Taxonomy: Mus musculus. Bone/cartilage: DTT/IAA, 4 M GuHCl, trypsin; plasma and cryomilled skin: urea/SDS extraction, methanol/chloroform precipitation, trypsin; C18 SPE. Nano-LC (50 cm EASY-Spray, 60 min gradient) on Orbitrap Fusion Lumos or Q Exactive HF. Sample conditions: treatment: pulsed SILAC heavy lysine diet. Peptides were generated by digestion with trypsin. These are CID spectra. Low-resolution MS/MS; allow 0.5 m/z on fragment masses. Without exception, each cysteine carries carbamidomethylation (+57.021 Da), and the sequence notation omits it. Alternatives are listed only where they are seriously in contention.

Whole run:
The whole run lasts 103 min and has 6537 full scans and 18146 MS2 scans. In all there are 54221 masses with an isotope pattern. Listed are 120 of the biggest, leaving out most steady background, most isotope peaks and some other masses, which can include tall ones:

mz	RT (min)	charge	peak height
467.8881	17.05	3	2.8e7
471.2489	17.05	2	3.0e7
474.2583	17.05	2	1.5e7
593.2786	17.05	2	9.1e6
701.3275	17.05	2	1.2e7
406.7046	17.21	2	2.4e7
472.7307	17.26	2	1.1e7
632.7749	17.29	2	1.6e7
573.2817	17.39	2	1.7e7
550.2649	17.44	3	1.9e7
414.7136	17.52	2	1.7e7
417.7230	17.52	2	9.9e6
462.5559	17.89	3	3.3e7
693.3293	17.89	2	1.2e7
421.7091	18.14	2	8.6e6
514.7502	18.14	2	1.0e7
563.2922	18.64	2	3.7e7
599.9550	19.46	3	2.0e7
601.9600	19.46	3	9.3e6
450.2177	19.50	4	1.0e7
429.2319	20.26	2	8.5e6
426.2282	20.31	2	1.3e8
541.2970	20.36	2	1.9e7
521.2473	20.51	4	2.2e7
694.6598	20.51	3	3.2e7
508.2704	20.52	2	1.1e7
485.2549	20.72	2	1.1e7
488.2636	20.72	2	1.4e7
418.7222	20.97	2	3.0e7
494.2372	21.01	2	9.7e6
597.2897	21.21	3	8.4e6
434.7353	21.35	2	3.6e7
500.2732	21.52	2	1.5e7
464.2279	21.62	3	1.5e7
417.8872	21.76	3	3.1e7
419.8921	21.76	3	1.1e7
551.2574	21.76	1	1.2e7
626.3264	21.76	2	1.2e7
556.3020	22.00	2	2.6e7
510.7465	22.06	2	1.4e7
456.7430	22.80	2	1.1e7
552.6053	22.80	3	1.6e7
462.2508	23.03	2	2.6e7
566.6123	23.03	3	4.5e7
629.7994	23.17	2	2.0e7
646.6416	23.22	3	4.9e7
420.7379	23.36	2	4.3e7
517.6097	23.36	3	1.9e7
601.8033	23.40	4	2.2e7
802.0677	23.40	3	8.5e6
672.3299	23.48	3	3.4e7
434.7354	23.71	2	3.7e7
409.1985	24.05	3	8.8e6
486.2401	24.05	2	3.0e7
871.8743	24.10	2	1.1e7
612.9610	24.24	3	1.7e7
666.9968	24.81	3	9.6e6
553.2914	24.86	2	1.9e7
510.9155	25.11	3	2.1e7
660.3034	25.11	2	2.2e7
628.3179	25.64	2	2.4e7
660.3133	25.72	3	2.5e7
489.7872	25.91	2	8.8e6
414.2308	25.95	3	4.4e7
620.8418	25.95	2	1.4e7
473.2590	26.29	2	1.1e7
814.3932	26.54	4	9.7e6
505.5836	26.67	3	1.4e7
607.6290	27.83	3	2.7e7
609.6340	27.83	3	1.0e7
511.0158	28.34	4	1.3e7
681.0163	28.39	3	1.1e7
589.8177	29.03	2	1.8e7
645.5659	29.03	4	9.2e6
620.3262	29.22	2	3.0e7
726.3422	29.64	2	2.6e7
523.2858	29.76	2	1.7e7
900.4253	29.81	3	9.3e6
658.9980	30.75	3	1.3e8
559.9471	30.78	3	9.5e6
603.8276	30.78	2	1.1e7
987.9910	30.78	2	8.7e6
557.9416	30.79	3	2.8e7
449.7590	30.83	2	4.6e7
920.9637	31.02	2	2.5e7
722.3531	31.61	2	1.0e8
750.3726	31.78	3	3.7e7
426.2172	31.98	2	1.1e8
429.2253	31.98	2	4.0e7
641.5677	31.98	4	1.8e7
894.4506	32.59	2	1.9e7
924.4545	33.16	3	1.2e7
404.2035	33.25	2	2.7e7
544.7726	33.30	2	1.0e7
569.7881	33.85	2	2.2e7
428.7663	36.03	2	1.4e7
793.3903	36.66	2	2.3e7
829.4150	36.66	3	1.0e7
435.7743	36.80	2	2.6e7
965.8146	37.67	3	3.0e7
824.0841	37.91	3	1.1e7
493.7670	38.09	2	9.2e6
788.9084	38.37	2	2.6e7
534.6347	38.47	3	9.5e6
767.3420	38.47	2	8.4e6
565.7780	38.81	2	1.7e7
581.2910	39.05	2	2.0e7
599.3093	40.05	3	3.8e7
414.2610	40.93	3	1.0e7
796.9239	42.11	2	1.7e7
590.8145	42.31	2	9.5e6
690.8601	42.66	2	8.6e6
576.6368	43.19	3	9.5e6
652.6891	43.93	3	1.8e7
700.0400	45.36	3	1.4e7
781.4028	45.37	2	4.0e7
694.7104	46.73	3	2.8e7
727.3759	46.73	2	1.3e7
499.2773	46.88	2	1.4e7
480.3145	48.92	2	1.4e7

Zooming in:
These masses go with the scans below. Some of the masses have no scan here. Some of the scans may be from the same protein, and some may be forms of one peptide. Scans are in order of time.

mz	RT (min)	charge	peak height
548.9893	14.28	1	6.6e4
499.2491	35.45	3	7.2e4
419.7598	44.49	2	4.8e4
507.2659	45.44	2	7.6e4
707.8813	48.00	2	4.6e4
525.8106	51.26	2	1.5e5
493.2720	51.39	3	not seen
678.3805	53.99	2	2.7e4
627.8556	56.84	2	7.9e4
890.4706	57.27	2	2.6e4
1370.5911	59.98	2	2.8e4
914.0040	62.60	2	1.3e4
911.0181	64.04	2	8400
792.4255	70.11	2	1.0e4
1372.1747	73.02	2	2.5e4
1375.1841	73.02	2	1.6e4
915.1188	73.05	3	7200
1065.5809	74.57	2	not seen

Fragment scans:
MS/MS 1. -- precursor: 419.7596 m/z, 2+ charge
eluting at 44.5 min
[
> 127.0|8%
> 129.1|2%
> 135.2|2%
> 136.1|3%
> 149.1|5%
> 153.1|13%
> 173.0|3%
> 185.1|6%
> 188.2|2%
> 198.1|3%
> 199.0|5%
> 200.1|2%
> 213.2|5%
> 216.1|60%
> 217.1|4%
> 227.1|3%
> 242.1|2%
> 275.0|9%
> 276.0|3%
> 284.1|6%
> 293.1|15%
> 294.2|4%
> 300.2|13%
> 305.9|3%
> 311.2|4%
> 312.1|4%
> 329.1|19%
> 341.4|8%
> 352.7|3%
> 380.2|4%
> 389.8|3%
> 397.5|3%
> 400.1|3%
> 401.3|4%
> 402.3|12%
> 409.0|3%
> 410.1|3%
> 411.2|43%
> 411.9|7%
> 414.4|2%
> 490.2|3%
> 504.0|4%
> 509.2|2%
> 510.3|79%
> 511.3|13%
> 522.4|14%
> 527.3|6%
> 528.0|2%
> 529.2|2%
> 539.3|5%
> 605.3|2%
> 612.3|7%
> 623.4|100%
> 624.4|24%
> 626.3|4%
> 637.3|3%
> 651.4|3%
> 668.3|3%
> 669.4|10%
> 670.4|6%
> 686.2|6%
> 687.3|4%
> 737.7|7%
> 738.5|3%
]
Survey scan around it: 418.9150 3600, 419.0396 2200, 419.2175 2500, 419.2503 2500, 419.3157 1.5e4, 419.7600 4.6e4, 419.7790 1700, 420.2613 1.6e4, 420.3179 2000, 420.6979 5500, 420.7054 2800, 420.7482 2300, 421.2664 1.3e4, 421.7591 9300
Proposed sequence: TNLPIFK[+6.0201], 99%
Assigned peaks: y1+ 153.1 | y2+ 300.2 | y4+ 510.3 | y5+ 623.4 | b2+ 216.1 | b3+ 329.1 | b5+ 539.3 | y1-NH3+ 136.1 | b2-H2O+ 198.1 | b2-NH3+ 199.0 | b3-H2O+ 311.2 | b5-NH3+ 522.4 | b6-H2O+ 668.3 | b6-NH3+ 669.4 | a2+ 188.2 | y4+ isotope 511.3 | y5+ isotope 624.4 | b6-NH3+ isotope 670.4

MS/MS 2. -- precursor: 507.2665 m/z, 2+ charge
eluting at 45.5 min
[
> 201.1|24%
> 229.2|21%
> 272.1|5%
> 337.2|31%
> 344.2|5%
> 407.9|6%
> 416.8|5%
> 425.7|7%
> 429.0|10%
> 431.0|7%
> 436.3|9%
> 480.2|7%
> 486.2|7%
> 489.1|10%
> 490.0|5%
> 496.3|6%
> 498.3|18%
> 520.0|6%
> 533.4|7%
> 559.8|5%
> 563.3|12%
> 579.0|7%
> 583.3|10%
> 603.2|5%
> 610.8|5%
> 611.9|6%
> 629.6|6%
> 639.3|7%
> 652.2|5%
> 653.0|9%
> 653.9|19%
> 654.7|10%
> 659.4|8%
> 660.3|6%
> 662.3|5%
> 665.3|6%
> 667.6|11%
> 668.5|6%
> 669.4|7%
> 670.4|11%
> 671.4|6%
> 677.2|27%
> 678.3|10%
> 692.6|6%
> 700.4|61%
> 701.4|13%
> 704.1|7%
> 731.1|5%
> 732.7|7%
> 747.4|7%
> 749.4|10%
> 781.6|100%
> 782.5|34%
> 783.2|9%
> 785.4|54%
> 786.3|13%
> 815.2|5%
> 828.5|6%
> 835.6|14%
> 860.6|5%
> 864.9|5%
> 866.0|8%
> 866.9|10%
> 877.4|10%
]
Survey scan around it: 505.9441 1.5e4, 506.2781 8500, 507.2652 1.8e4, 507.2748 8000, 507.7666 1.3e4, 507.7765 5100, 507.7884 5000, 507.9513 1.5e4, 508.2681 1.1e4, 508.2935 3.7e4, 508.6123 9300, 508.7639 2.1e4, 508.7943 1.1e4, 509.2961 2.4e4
Proposed sequence: DIDSFVPSK[+6.0201], 99%
Assigned peaks: y3+ 337.2 | y4+ 436.3 | y5+ 583.3 | y6+ 670.4 | y7+ 785.4 | b2+ 229.2 | b3+ 344.2 | b6+ 677.2 | a2+ 201.1 | precursor-H2O++ 498.3 | y6+ isotope 671.4 | b6+ isotope 678.3 | y7+ isotope 786.3

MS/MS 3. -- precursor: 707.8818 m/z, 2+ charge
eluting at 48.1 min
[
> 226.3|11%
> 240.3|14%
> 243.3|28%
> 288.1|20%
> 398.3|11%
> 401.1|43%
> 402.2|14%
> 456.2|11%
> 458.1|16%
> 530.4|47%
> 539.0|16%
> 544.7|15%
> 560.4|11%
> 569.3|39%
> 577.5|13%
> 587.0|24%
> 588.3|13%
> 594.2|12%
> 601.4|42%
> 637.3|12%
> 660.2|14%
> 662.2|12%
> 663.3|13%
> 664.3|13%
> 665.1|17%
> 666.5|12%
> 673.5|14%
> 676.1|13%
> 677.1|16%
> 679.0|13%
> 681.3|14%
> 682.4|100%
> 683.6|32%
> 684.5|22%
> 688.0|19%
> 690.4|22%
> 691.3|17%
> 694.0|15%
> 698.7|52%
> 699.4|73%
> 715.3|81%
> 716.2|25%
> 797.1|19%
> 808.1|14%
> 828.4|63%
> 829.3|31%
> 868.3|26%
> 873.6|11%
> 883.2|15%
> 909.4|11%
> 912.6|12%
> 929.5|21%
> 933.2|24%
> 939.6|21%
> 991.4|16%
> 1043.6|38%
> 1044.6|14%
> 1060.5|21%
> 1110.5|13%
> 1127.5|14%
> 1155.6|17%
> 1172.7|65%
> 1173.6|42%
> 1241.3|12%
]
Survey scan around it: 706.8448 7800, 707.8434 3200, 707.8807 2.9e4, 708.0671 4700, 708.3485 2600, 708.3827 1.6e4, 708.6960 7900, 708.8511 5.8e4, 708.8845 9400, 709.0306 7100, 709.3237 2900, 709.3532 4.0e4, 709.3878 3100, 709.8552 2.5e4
Proposed sequence: IEENTLNAELLR, 99%
Assigned peaks: y2+ 288.1 | y3+ 401.1 | y4+ 530.4 | y5+ 601.4 | y6+ 715.3 | y7+ 828.4 | y8+ 929.5 | y9+ 1043.6 | y10+ 1172.7 | b2+ 243.3 | b10+ 1127.5 | y8-NH3+ 912.6 | y10-NH3+ 1155.6 | b5-H2O+ 569.3 | b10-NH3+ 1110.5 | a4+ 458.1 | y10++ or b5+ 587.0 | precursor-H2O++ 698.7 | y3+ isotope 402.2 | y6+ isotope 716.2 | y7+ isotope 829.3 | y9+ isotope 1044.6 | y10+ isotope 1173.6

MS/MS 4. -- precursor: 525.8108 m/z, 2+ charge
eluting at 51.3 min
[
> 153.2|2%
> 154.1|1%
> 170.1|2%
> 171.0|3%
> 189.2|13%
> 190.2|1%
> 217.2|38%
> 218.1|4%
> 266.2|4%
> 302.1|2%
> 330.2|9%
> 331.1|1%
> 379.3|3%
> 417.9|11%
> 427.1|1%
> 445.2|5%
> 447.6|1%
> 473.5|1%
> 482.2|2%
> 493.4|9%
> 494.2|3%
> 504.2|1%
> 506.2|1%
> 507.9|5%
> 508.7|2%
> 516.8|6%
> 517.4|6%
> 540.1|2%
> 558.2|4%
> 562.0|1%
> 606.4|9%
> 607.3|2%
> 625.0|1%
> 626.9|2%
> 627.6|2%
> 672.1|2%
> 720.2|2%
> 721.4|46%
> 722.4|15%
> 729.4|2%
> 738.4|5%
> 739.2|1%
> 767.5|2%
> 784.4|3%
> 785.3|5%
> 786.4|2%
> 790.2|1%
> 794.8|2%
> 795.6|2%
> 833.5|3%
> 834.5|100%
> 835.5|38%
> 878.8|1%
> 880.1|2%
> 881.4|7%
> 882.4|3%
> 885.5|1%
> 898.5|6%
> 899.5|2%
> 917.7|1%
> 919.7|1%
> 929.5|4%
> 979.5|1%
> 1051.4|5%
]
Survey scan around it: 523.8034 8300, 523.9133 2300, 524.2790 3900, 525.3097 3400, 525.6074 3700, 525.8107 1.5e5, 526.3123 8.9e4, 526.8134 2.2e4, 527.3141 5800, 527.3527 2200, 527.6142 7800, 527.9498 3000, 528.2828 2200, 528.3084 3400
Proposed sequence: SEIDLNLIK[+6.0201], 99%
Assigned peaks: y1+ 153.2 | y2+ 266.2 | y3+ 379.3 | y4+ 493.4 | y5+ 606.4 | y6+ 721.4 | y7+ 834.5 | y7++ 417.9 | b2+ 217.2 | b3+ 330.2 | b4+ 445.2 | b5+ 558.2 | b7+ 785.3 | b8+ 898.5 | b8-NH3+ 881.4 | a2+ 189.2 | precursor-H2O++ 516.8 | y4+ isotope 494.2 | y5+ isotope 607.3 | y6+ isotope 722.4 | b7+ isotope 786.4 | y7+ isotope 835.5 | b8-NH3+ isotope 882.4 | b8+ isotope 899.5

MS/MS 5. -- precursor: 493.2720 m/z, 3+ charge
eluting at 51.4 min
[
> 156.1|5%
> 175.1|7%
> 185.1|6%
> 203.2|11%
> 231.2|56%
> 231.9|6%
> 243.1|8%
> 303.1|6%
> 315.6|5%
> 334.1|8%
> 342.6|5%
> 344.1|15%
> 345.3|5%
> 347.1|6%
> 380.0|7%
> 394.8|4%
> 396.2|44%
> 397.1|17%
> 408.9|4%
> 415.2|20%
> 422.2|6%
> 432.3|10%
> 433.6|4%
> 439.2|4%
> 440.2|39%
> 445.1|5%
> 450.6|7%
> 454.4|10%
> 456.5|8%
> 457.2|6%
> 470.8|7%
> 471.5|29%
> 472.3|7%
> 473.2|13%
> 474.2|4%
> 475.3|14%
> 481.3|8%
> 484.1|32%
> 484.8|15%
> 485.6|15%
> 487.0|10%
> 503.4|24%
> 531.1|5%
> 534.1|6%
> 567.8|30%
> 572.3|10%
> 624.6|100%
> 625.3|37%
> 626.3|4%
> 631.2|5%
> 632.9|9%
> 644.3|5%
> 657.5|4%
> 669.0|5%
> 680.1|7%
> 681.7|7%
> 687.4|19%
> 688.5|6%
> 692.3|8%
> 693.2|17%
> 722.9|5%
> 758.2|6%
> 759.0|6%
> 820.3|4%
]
Proposed sequence: TELEVDVPLHLGR, 99%
Assigned peaks: y1+ 175.1 | y6+ 692.3 | y7++ 396.2 | y9++ 503.4 | y11++ 624.6 | b2+ 231.2 | b4+ 473.2 | b5+ 572.3 | b6+ 687.4 | a2+ 203.2 | b3+ or b6++ 344.1 | b4+ isotope 474.2 | b6+ isotope 688.5

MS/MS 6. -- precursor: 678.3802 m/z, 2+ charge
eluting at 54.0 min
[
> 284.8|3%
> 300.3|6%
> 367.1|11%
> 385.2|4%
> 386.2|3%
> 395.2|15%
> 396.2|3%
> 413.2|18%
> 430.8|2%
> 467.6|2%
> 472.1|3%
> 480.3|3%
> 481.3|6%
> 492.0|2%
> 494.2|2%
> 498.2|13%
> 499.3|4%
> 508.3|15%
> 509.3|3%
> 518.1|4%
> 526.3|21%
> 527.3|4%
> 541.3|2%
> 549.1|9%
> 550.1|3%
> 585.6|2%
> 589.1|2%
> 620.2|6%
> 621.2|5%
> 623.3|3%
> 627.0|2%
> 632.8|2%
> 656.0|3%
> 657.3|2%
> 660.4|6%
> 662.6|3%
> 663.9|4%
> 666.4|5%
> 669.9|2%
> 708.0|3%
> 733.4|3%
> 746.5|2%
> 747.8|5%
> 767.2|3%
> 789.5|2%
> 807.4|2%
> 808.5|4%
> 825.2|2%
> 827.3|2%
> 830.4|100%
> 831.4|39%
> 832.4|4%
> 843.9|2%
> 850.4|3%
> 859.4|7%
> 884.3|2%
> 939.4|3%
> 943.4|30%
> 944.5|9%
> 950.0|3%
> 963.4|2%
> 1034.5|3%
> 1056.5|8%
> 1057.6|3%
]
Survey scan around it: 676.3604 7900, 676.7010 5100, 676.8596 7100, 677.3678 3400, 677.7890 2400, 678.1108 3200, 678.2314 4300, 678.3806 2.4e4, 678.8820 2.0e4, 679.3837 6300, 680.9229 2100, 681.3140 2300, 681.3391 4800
Proposed sequence: EGLILPIAGSTER, 99%
Assigned peaks: y5+ 549.1 | y6+ 620.2 | y7+ 733.4 | y7++ 367.1 | y8+ 830.4 | y9+ 943.4 | y10+ 1056.5 | b4+ 413.2 | b5+ 526.3 | b6+ 623.3 | b8+ 807.4 | b4-H2O+ 395.2 | b5-H2O+ 508.3 | b11-H2O+ 1034.5 | a4+ 385.2 | a5+ 498.2 | b4-H2O+ isotope 396.2 | b5-H2O+ isotope 509.3 | b5+ isotope 527.3 | y5+ isotope 550.1 | y8+ isotope 831.4 | y9+ isotope 944.5 | y10+ isotope 1057.6

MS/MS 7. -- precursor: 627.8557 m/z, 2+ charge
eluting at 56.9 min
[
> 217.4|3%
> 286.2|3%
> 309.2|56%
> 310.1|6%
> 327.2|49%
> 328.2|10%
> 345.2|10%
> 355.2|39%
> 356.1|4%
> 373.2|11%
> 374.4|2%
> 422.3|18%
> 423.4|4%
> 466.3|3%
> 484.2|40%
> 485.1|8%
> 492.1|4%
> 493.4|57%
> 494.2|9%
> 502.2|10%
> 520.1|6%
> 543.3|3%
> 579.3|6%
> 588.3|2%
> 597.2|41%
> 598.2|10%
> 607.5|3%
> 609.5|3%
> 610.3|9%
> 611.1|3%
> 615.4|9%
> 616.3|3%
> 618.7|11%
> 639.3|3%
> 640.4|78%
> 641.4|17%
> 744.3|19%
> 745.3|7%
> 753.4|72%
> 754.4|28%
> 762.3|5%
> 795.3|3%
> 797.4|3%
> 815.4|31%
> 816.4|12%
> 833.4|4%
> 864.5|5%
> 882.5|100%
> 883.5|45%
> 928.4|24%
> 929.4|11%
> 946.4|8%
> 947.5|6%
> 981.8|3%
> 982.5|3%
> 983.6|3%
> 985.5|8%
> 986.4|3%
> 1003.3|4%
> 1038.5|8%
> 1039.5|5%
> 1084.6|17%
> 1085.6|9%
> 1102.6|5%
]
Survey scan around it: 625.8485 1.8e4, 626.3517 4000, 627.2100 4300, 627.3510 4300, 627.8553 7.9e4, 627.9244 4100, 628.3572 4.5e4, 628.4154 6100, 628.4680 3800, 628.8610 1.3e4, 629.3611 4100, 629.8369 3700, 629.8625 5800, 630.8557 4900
Proposed sequence: ESGVELFAIGVK[+6.0201], 99%
Assigned peaks: y3+ 309.2 | y4+ 422.3 | y5+ 493.4 | y6+ 640.4 | y7+ 753.4 | y8+ 882.5 | y10+ 1038.5 | b4+ 373.2 | b5+ 502.2 | b6+ 615.4 | b7+ 762.3 | b8+ 833.4 | b9+ 946.4 | b11+ 1102.6 | y8-H2O+ 864.5 | b4-H2O+ 355.2 | b5-H2O+ 484.2 | b6-H2O+ 597.2 | b7-H2O+ 744.3 | b8-H2O+ 815.4 | b9-H2O+ 928.4 | b10-H2O+ 985.5 | b11-H2O+ 1084.6 | a4+ 345.2 | precursor-H2O++ 618.7 | b4+ isotope 374.4 | y4+ isotope 423.4 | b5-H2O+ isotope 485.1 | y5+ isotope 494.2 | b6-H2O+ isotope 598.2 | b6+ isotope 616.3 | y6+ isotope 641.4 | b7-H2O+ isotope 745.3 | y7+ isotope 754.4 | b8-H2O+ isotope 816.4 | y8+ isotope 883.5 | b9-H2O+ isotope 929.4 | b10-H2O+ isotope 986.4 | y10+ isotope 1039.5 | b11-H2O+ isotope 1085.6

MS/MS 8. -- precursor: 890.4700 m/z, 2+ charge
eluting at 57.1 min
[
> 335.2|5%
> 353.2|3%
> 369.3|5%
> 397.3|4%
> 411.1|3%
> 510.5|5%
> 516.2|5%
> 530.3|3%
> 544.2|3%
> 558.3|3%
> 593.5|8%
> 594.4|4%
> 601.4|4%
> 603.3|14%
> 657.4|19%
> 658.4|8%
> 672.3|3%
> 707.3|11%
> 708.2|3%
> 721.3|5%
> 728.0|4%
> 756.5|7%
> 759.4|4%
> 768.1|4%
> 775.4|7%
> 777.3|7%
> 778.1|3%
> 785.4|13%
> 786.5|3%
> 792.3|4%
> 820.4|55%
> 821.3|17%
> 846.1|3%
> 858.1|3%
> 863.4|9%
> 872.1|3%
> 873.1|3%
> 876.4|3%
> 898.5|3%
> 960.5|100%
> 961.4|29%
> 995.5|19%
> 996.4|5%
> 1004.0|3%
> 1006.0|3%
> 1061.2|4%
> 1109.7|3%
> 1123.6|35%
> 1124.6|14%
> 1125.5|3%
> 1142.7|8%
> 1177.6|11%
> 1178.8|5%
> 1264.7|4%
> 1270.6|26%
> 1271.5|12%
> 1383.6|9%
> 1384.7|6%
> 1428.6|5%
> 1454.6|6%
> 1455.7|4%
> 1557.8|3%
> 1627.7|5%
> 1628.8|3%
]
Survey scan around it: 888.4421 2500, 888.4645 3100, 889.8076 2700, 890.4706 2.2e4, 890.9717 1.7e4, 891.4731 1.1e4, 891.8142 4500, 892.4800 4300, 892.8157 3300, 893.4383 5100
Proposed sequence: LIVALM[+15.9949]YPPYSYEAK[+6.0201], 99%
Assigned peaks: y3+ 353.2 | y4+ 516.2 | y5+ 603.3 | y7+ 863.4 | y8+ 960.5 | y9+ 1123.6 | y10+ 1270.6 | y11+ 1383.6 | y12+ 1454.6 | y12++ 728.0 | b4+ 397.3 | b5+ 510.5 | b6+ 657.4 | b7+ 820.4 | b10+ 1177.6 | b11+ 1264.7 | b14+ 1627.7 | y3-H2O+ 335.2 | a4+ 369.3 | b6+ isotope 658.4 | b7+ isotope 821.3 | y8+ isotope 961.4 | y9+ isotope 1124.6 | b10+ isotope 1178.8 | y10+ isotope 1271.5 | y11+ isotope 1384.7 | y12+ isotope 1455.7 | b14+ isotope 1628.8

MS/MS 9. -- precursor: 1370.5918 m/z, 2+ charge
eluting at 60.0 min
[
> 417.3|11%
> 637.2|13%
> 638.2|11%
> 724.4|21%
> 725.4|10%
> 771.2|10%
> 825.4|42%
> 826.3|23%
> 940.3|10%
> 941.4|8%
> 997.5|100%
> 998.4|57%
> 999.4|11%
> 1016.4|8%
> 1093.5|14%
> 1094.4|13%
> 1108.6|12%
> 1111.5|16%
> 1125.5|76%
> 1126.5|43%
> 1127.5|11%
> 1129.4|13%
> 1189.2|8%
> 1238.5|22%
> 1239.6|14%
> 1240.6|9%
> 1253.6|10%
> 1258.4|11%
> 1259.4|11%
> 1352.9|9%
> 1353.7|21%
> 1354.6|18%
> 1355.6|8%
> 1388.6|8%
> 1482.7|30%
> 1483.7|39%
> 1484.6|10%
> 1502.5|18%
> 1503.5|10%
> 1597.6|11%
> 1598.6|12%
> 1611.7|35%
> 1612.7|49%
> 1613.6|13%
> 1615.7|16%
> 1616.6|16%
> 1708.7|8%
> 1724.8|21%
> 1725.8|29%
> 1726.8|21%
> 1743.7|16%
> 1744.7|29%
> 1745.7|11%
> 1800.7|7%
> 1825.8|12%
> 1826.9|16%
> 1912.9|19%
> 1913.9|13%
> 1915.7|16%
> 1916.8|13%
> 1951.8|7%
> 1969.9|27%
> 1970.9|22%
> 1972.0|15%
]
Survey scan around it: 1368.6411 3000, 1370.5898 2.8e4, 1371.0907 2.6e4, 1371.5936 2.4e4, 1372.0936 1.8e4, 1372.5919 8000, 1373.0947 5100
Proposed sequence: AYEEDYGSTLEEDIQGDTSGYLER, 99%
Assigned peaks: y3+ 417.3 | y5+ 637.2 | y6+ 724.4 | y7+ 825.4 | y8+ 940.3 | y9+ 997.5 | y10+ 1125.5 | y11+ 1238.5 | y12+ 1353.7 | y13+ 1482.7 | y14+ 1611.7 | y15+ 1724.8 | y16+ 1825.8 | y17+ 1912.9 | y18+ 1969.9 | y21++ 1189.2 | y22++ 1253.6 | b6+ 771.2 | b9+ 1016.4 | b10+ 1129.4 | b11+ 1258.4 | b13+ 1502.5 | b14+ 1615.7 | b15+ 1743.7 | b16+ 1800.7 | b17+ 1915.7 | y18-H2O+ 1951.8 | b10-H2O+ 1111.5 | b14-H2O+ 1597.6 | y6+ isotope 725.4 | y7+ isotope 826.3 | y9+ isotope 998.4 | y10+ isotope 1126.5 | y11+ isotope 1239.6 | y12+ isotope 1354.6 | b13+ isotope 1503.5 | b14+ isotope 1616.6 | y16+ isotope 1826.9 | y17+ isotope 1913.9 | b17+ isotope 1916.8 | y18+ isotope 1970.9

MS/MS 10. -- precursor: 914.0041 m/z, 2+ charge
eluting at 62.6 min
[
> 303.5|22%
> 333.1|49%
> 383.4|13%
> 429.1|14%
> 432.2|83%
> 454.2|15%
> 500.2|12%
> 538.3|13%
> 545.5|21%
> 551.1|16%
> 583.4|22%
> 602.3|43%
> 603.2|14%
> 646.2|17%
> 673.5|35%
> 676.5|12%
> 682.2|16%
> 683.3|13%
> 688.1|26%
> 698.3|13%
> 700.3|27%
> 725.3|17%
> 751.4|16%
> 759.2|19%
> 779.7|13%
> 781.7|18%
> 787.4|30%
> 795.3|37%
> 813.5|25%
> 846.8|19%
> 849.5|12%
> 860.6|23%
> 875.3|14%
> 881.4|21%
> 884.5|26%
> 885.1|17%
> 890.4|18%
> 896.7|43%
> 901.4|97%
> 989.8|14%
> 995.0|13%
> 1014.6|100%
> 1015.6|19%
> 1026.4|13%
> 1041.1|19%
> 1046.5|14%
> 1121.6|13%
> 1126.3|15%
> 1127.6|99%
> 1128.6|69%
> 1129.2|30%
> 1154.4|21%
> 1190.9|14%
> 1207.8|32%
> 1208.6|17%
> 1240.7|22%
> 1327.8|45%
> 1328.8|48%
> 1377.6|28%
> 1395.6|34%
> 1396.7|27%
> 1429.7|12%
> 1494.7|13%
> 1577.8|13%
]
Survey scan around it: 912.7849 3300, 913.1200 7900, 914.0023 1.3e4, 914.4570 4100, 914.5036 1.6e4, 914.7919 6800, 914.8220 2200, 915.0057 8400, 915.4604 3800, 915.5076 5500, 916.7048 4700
Proposed sequence: EVGDVSILINNAGIVTGR, 99%
Assigned peaks: y3+ 333.1 | y4+ 432.2 | y5+ 545.5 | y6+ 602.3 | y7+ 673.5 | y8+ 787.4 | y9+ 901.4 | y10+ 1014.6 | y11+ 1127.6 | y12+ 1240.7 | y13+ 1327.8 | y17++ 849.5 | b5+ 500.2 | b7+ 700.3 | b8+ 813.5 | b14+ 1395.6 | b15+ 1494.7 | y9-NH3+ 884.5 | b16-H2O+ 1577.8 | y6+ isotope 603.2 | y10+ isotope 1015.6 | y11+ isotope 1128.6 | b14+ isotope 1396.7

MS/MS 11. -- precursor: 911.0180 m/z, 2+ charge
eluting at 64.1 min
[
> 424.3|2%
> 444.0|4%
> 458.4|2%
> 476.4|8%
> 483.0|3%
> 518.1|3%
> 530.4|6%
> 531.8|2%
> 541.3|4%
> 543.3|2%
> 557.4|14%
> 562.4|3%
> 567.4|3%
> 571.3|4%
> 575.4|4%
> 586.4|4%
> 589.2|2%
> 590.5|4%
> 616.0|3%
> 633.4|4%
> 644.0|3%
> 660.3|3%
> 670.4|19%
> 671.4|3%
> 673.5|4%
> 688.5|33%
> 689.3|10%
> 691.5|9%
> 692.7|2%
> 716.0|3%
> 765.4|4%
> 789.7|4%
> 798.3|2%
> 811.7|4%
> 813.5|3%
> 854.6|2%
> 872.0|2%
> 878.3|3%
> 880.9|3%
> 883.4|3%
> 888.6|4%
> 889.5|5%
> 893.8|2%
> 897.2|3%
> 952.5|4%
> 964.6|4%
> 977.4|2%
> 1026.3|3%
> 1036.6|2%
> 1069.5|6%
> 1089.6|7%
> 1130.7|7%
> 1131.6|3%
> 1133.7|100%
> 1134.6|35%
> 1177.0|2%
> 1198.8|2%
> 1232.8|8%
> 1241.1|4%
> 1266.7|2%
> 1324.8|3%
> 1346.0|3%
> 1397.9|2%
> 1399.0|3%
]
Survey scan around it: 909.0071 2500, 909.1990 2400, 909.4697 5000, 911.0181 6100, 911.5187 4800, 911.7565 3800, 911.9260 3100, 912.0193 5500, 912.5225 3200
Proposed sequence: GISAFLVPM[+15.9949]PTPGLTLGK[+6.0201], 85%; other, 15%
Assigned peaks: y4+ 424.3 | y7+ 691.5 | y9+ 889.5 | y10+ 1036.6 | y11+ 1133.7 | y11++ 567.4 | y12+ 1232.8 | y13+ 1346.0 | b5+ 476.4 | b7+ 688.5 | b11+ 1130.7 | b14+ 1397.9 | b5-H2O+ 458.4 | b6-H2O+ 571.3 | b7-H2O+ 670.4 | b13-H2O+ 1266.7 | b7+ isotope 689.3 | y7+ isotope 692.7 | b11+ isotope 1131.6 | y11+ isotope 1134.6

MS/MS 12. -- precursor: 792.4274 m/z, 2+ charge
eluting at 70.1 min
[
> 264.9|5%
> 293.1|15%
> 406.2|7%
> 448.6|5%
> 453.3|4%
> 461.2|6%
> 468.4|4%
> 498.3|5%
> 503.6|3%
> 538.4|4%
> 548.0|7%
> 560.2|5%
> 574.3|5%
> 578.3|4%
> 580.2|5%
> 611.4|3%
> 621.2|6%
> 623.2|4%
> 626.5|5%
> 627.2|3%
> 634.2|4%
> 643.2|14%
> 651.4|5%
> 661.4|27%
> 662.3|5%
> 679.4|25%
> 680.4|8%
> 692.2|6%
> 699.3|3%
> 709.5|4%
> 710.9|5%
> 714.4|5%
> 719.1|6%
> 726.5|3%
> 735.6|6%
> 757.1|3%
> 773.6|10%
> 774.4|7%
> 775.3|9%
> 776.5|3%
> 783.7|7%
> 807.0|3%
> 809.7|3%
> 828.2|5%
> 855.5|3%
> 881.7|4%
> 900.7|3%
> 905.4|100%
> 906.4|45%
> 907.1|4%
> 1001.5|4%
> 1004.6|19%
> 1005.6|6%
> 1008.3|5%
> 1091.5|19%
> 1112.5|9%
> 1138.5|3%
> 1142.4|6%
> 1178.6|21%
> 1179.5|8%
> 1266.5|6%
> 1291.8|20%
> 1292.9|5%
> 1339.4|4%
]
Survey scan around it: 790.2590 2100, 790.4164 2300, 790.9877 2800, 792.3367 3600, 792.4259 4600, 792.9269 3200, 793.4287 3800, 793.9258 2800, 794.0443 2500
Proposed sequence: YEISSVPTFLFFK[+6.0201], 99%
Assigned peaks: y4+ 560.2 | y7+ 905.4 | y7++ 453.3 | y8+ 1004.6 | y9+ 1091.5 | y10+ 1178.6 | y11+ 1291.8 | y12++ 710.9 | b2+ 293.1 | b3+ 406.2 | b5+ 580.2 | b6+ 679.4 | b6-H2O+ 661.4 | b6-H2O+ isotope 662.3 | b6+ isotope 680.4 | y7+ isotope 906.4 | y8+ isotope 1005.6 | y10+ isotope 1179.5 | y11+ isotope 1292.9

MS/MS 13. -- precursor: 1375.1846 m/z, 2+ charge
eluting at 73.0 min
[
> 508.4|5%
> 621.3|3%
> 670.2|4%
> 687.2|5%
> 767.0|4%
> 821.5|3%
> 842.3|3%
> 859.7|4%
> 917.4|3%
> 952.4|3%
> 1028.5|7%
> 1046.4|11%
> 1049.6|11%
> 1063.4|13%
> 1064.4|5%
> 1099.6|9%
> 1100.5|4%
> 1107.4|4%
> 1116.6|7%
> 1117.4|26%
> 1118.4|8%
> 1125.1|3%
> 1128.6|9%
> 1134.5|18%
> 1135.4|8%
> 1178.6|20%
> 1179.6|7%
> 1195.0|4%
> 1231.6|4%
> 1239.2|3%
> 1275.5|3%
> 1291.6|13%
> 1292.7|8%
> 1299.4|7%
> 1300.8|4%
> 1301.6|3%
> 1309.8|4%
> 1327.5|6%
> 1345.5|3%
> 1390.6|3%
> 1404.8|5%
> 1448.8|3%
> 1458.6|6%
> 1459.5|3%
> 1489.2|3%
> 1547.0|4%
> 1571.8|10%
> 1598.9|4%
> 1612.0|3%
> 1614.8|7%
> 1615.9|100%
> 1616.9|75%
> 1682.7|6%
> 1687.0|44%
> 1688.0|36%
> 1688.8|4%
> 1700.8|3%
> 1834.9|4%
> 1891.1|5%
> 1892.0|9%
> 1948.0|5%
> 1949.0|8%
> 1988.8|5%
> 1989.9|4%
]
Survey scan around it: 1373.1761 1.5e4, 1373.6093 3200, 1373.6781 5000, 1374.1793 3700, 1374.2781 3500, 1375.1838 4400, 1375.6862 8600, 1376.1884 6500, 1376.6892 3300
Proposed sequence: DATNVGDEGGFAPNILENNEALELLK[+6.0201], 99%
Assigned peaks: y4+ 508.4 | y5+ 621.3 | y7+ 821.5 | y9+ 1049.6 | y10+ 1178.6 | y11+ 1291.6 | y12+ 1404.8 | y14+ 1615.9 | y15+ 1687.0 | y17+ 1891.1 | y18+ 1948.0 | y21++ 1125.1 | b11+ 1063.4 | b12+ 1134.5 | b14+ 1345.5 | b15+ 1458.6 | b16+ 1571.8 | b17+ 1700.8 | y14-NH3+ 1598.9 | b9-NH3+ 842.3 | b11-NH3+ 1046.4 | b12-NH3+ 1117.4 | b14-H2O+ 1327.5 | b17-H2O+ 1682.7 | b11+ isotope 1064.4 | b12-NH3+ isotope 1118.4 | b12+ isotope 1135.4 | y10+ isotope 1179.6 | y11+ isotope 1292.7 | b15+ isotope 1459.5 | y14+ isotope 1616.9 | y15+ isotope 1688.0 | y18+ isotope 1949.0

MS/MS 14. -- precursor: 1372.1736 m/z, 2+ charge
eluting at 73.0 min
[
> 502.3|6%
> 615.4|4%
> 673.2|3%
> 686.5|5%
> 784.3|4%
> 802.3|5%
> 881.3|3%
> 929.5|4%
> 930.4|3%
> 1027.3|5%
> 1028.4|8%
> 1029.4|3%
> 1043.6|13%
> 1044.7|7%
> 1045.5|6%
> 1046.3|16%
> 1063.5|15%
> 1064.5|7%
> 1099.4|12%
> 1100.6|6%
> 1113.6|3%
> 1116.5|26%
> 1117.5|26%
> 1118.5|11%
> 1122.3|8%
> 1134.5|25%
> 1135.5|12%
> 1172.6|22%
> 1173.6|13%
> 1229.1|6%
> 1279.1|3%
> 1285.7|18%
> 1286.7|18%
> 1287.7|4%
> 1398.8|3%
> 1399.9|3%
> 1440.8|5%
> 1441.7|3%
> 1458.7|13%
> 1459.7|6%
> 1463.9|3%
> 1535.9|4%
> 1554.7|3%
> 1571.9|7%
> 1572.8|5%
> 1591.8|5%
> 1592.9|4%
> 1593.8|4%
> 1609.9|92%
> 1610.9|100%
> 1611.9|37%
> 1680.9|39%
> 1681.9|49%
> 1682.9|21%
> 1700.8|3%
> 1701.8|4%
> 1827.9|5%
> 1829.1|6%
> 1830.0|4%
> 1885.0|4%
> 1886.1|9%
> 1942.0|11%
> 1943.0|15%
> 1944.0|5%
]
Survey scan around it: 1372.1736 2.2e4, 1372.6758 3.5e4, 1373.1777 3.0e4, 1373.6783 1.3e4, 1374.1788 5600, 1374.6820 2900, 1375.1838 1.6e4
Compared with scan 13, the neutral mass is about 6.02 Da lighter. The peaks in common include that scan's b11+, b12+, b15+, b16+ and b17+. Moved by the same mass: that scan's y4+ to 502.3, y5+ to 615.4, y9+ to 1043.6, y10+ to 1172.6, y11+ to 1285.7.
Proposed sequence: DATNVGDEGGFAPNILENNEALELLK, 99%
Assigned peaks: y4+ 502.3 | y5+ 615.4 | y6+ 686.5 | y8+ 929.5 | y9+ 1043.6 | y10+ 1172.6 | y11+ 1285.7 | y12+ 1398.8 | y14+ 1609.9 | y15+ 1680.9 | y16+ 1827.9 | y17+ 1885.0 | y18+ 1942.0 | y21++ 1122.3 | y24++ 1279.1 | b7+ 673.2 | b8+ 802.3 | b11+ 1063.5 | b12+ 1134.5 | b15+ 1458.7 | b16+ 1571.9 | b17+ 1700.8 | y14-H2O+ 1591.8 | b8-H2O+ 784.3 | b11-H2O+ 1045.5 | b11-NH3+ 1046.3 | b12-H2O+ 1116.5 | b12-NH3+ 1117.5 | b15-H2O+ 1440.8 | b16-NH3+ 1554.7 | y8+ isotope 930.4 | y9+ isotope 1044.7 | b11+ isotope 1064.5 | b12-NH3+ isotope 1118.5 | b12+ isotope 1135.5 | y10+ isotope 1173.6 | y11+ isotope 1286.7 | y12+ isotope 1399.9 | b15+ isotope 1459.7 | b16+ isotope 1572.8 | y14+ isotope 1610.9 | y15+ isotope 1681.9 | b17+ isotope 1701.8 | y16+ isotope 1829.1 | y18+ isotope 1943.0

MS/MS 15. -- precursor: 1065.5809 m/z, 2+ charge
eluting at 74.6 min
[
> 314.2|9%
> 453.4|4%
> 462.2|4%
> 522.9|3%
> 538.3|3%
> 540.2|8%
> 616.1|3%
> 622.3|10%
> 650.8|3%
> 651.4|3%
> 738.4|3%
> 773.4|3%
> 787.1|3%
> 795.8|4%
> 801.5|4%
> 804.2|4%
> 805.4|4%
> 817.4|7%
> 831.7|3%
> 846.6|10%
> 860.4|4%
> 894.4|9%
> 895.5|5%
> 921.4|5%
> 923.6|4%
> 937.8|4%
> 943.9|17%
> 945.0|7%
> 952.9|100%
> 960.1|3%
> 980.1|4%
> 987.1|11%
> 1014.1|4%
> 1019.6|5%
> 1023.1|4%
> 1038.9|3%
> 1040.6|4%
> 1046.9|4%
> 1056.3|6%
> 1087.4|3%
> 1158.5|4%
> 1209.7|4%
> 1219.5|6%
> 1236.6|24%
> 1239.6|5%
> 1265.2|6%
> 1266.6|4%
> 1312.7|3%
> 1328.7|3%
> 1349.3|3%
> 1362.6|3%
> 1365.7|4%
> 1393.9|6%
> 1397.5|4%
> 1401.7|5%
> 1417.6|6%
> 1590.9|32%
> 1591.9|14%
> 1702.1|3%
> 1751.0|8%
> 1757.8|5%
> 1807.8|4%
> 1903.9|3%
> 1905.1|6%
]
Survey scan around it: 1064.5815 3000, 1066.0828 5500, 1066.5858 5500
Proposed sequence: ILPDTPQEPFALWEILNK[+6.0201], 90%
Assigned peaks: y5+ 622.3 | y7+ 921.4 | y10+ 1236.6 | y11+ 1365.7 | y13+ 1590.9 | y13++ 795.8 | y14++ 846.6 | y16+ 1903.9 | y16++ 952.9 | b5+ 540.2 | b8+ 894.4 | b11+ 1209.7 | y10-NH3+ 1219.5 | y12-H2O++ 738.4 | y16-H2O++ or y16-NH3++ 943.9 | b8+ isotope 895.5 | y13+ isotope 1591.9

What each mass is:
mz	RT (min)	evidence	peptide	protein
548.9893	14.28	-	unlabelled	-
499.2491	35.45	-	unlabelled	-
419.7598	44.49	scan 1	TNLPIFK[+6.0201]	Snx3 (or a close relative)
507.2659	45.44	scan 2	DIDSFVPSK[+6.0201]	Dlat
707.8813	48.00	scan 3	IEENTLNAELLR	Dsg3
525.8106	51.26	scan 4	SEIDLNLIK[+6.0201]	Anxa8
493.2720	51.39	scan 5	TELEVDVPLHLGR	Alox12e
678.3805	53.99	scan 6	EGLILPIAGSTER	Alox12e
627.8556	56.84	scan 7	ESGVELFAIGVK[+6.0201]	Col14a1
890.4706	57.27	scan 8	LIVALM[+15.9949]YPPYSYEAK[+6.0201]	Anxa8
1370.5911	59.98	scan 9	AYEEDYGSTLEEDIQGDTSGYLER	Anxa8
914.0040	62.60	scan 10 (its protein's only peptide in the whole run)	EVGDVSILINNAGIVTGR	Sdr16c5 (rests on one peptide)
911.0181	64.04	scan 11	GISAFLVPM[+15.9949]PTPGLTLGK[+6.0201]	Acads
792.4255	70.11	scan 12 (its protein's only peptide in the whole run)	YEISSVPTFLFFK[+6.0201]	Glrx3 (rests on one peptide)
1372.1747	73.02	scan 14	DATNVGDEGGFAPNILENNEALELLK	Eno3
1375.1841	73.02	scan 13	DATNVGDEGGFAPNILENNEALELLK[+6.0201]	Eno3
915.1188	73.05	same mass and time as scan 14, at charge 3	DATNVGDEGGFAPNILENNEALELLK	Eno3
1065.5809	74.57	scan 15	ILPDTPQEPFALWEILNK[+6.0201]	Col14a1

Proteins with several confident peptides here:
- Scans 4, 8 and 9: 3 peptides of Annexin A8 (Anxa8, O35640). These scans cover residues 86-100, 134-157 and 284-292 of its 327 residues.
- Scans 5 and 6: 2 peptides of Polyunsaturated fatty acid (12S)/(13S)-lipoxygenase, epidermal-type (Alox12e, P55249). These scans cover residues 47-59 and 146-158 of its 662 residues.
- Scans 7 and 15: 2 peptides of Collagen alpha-1(XIV) chain (Col14a1, Q80X19). These scans cover residues 285-296 and 1295-1312 of its 1797 residues.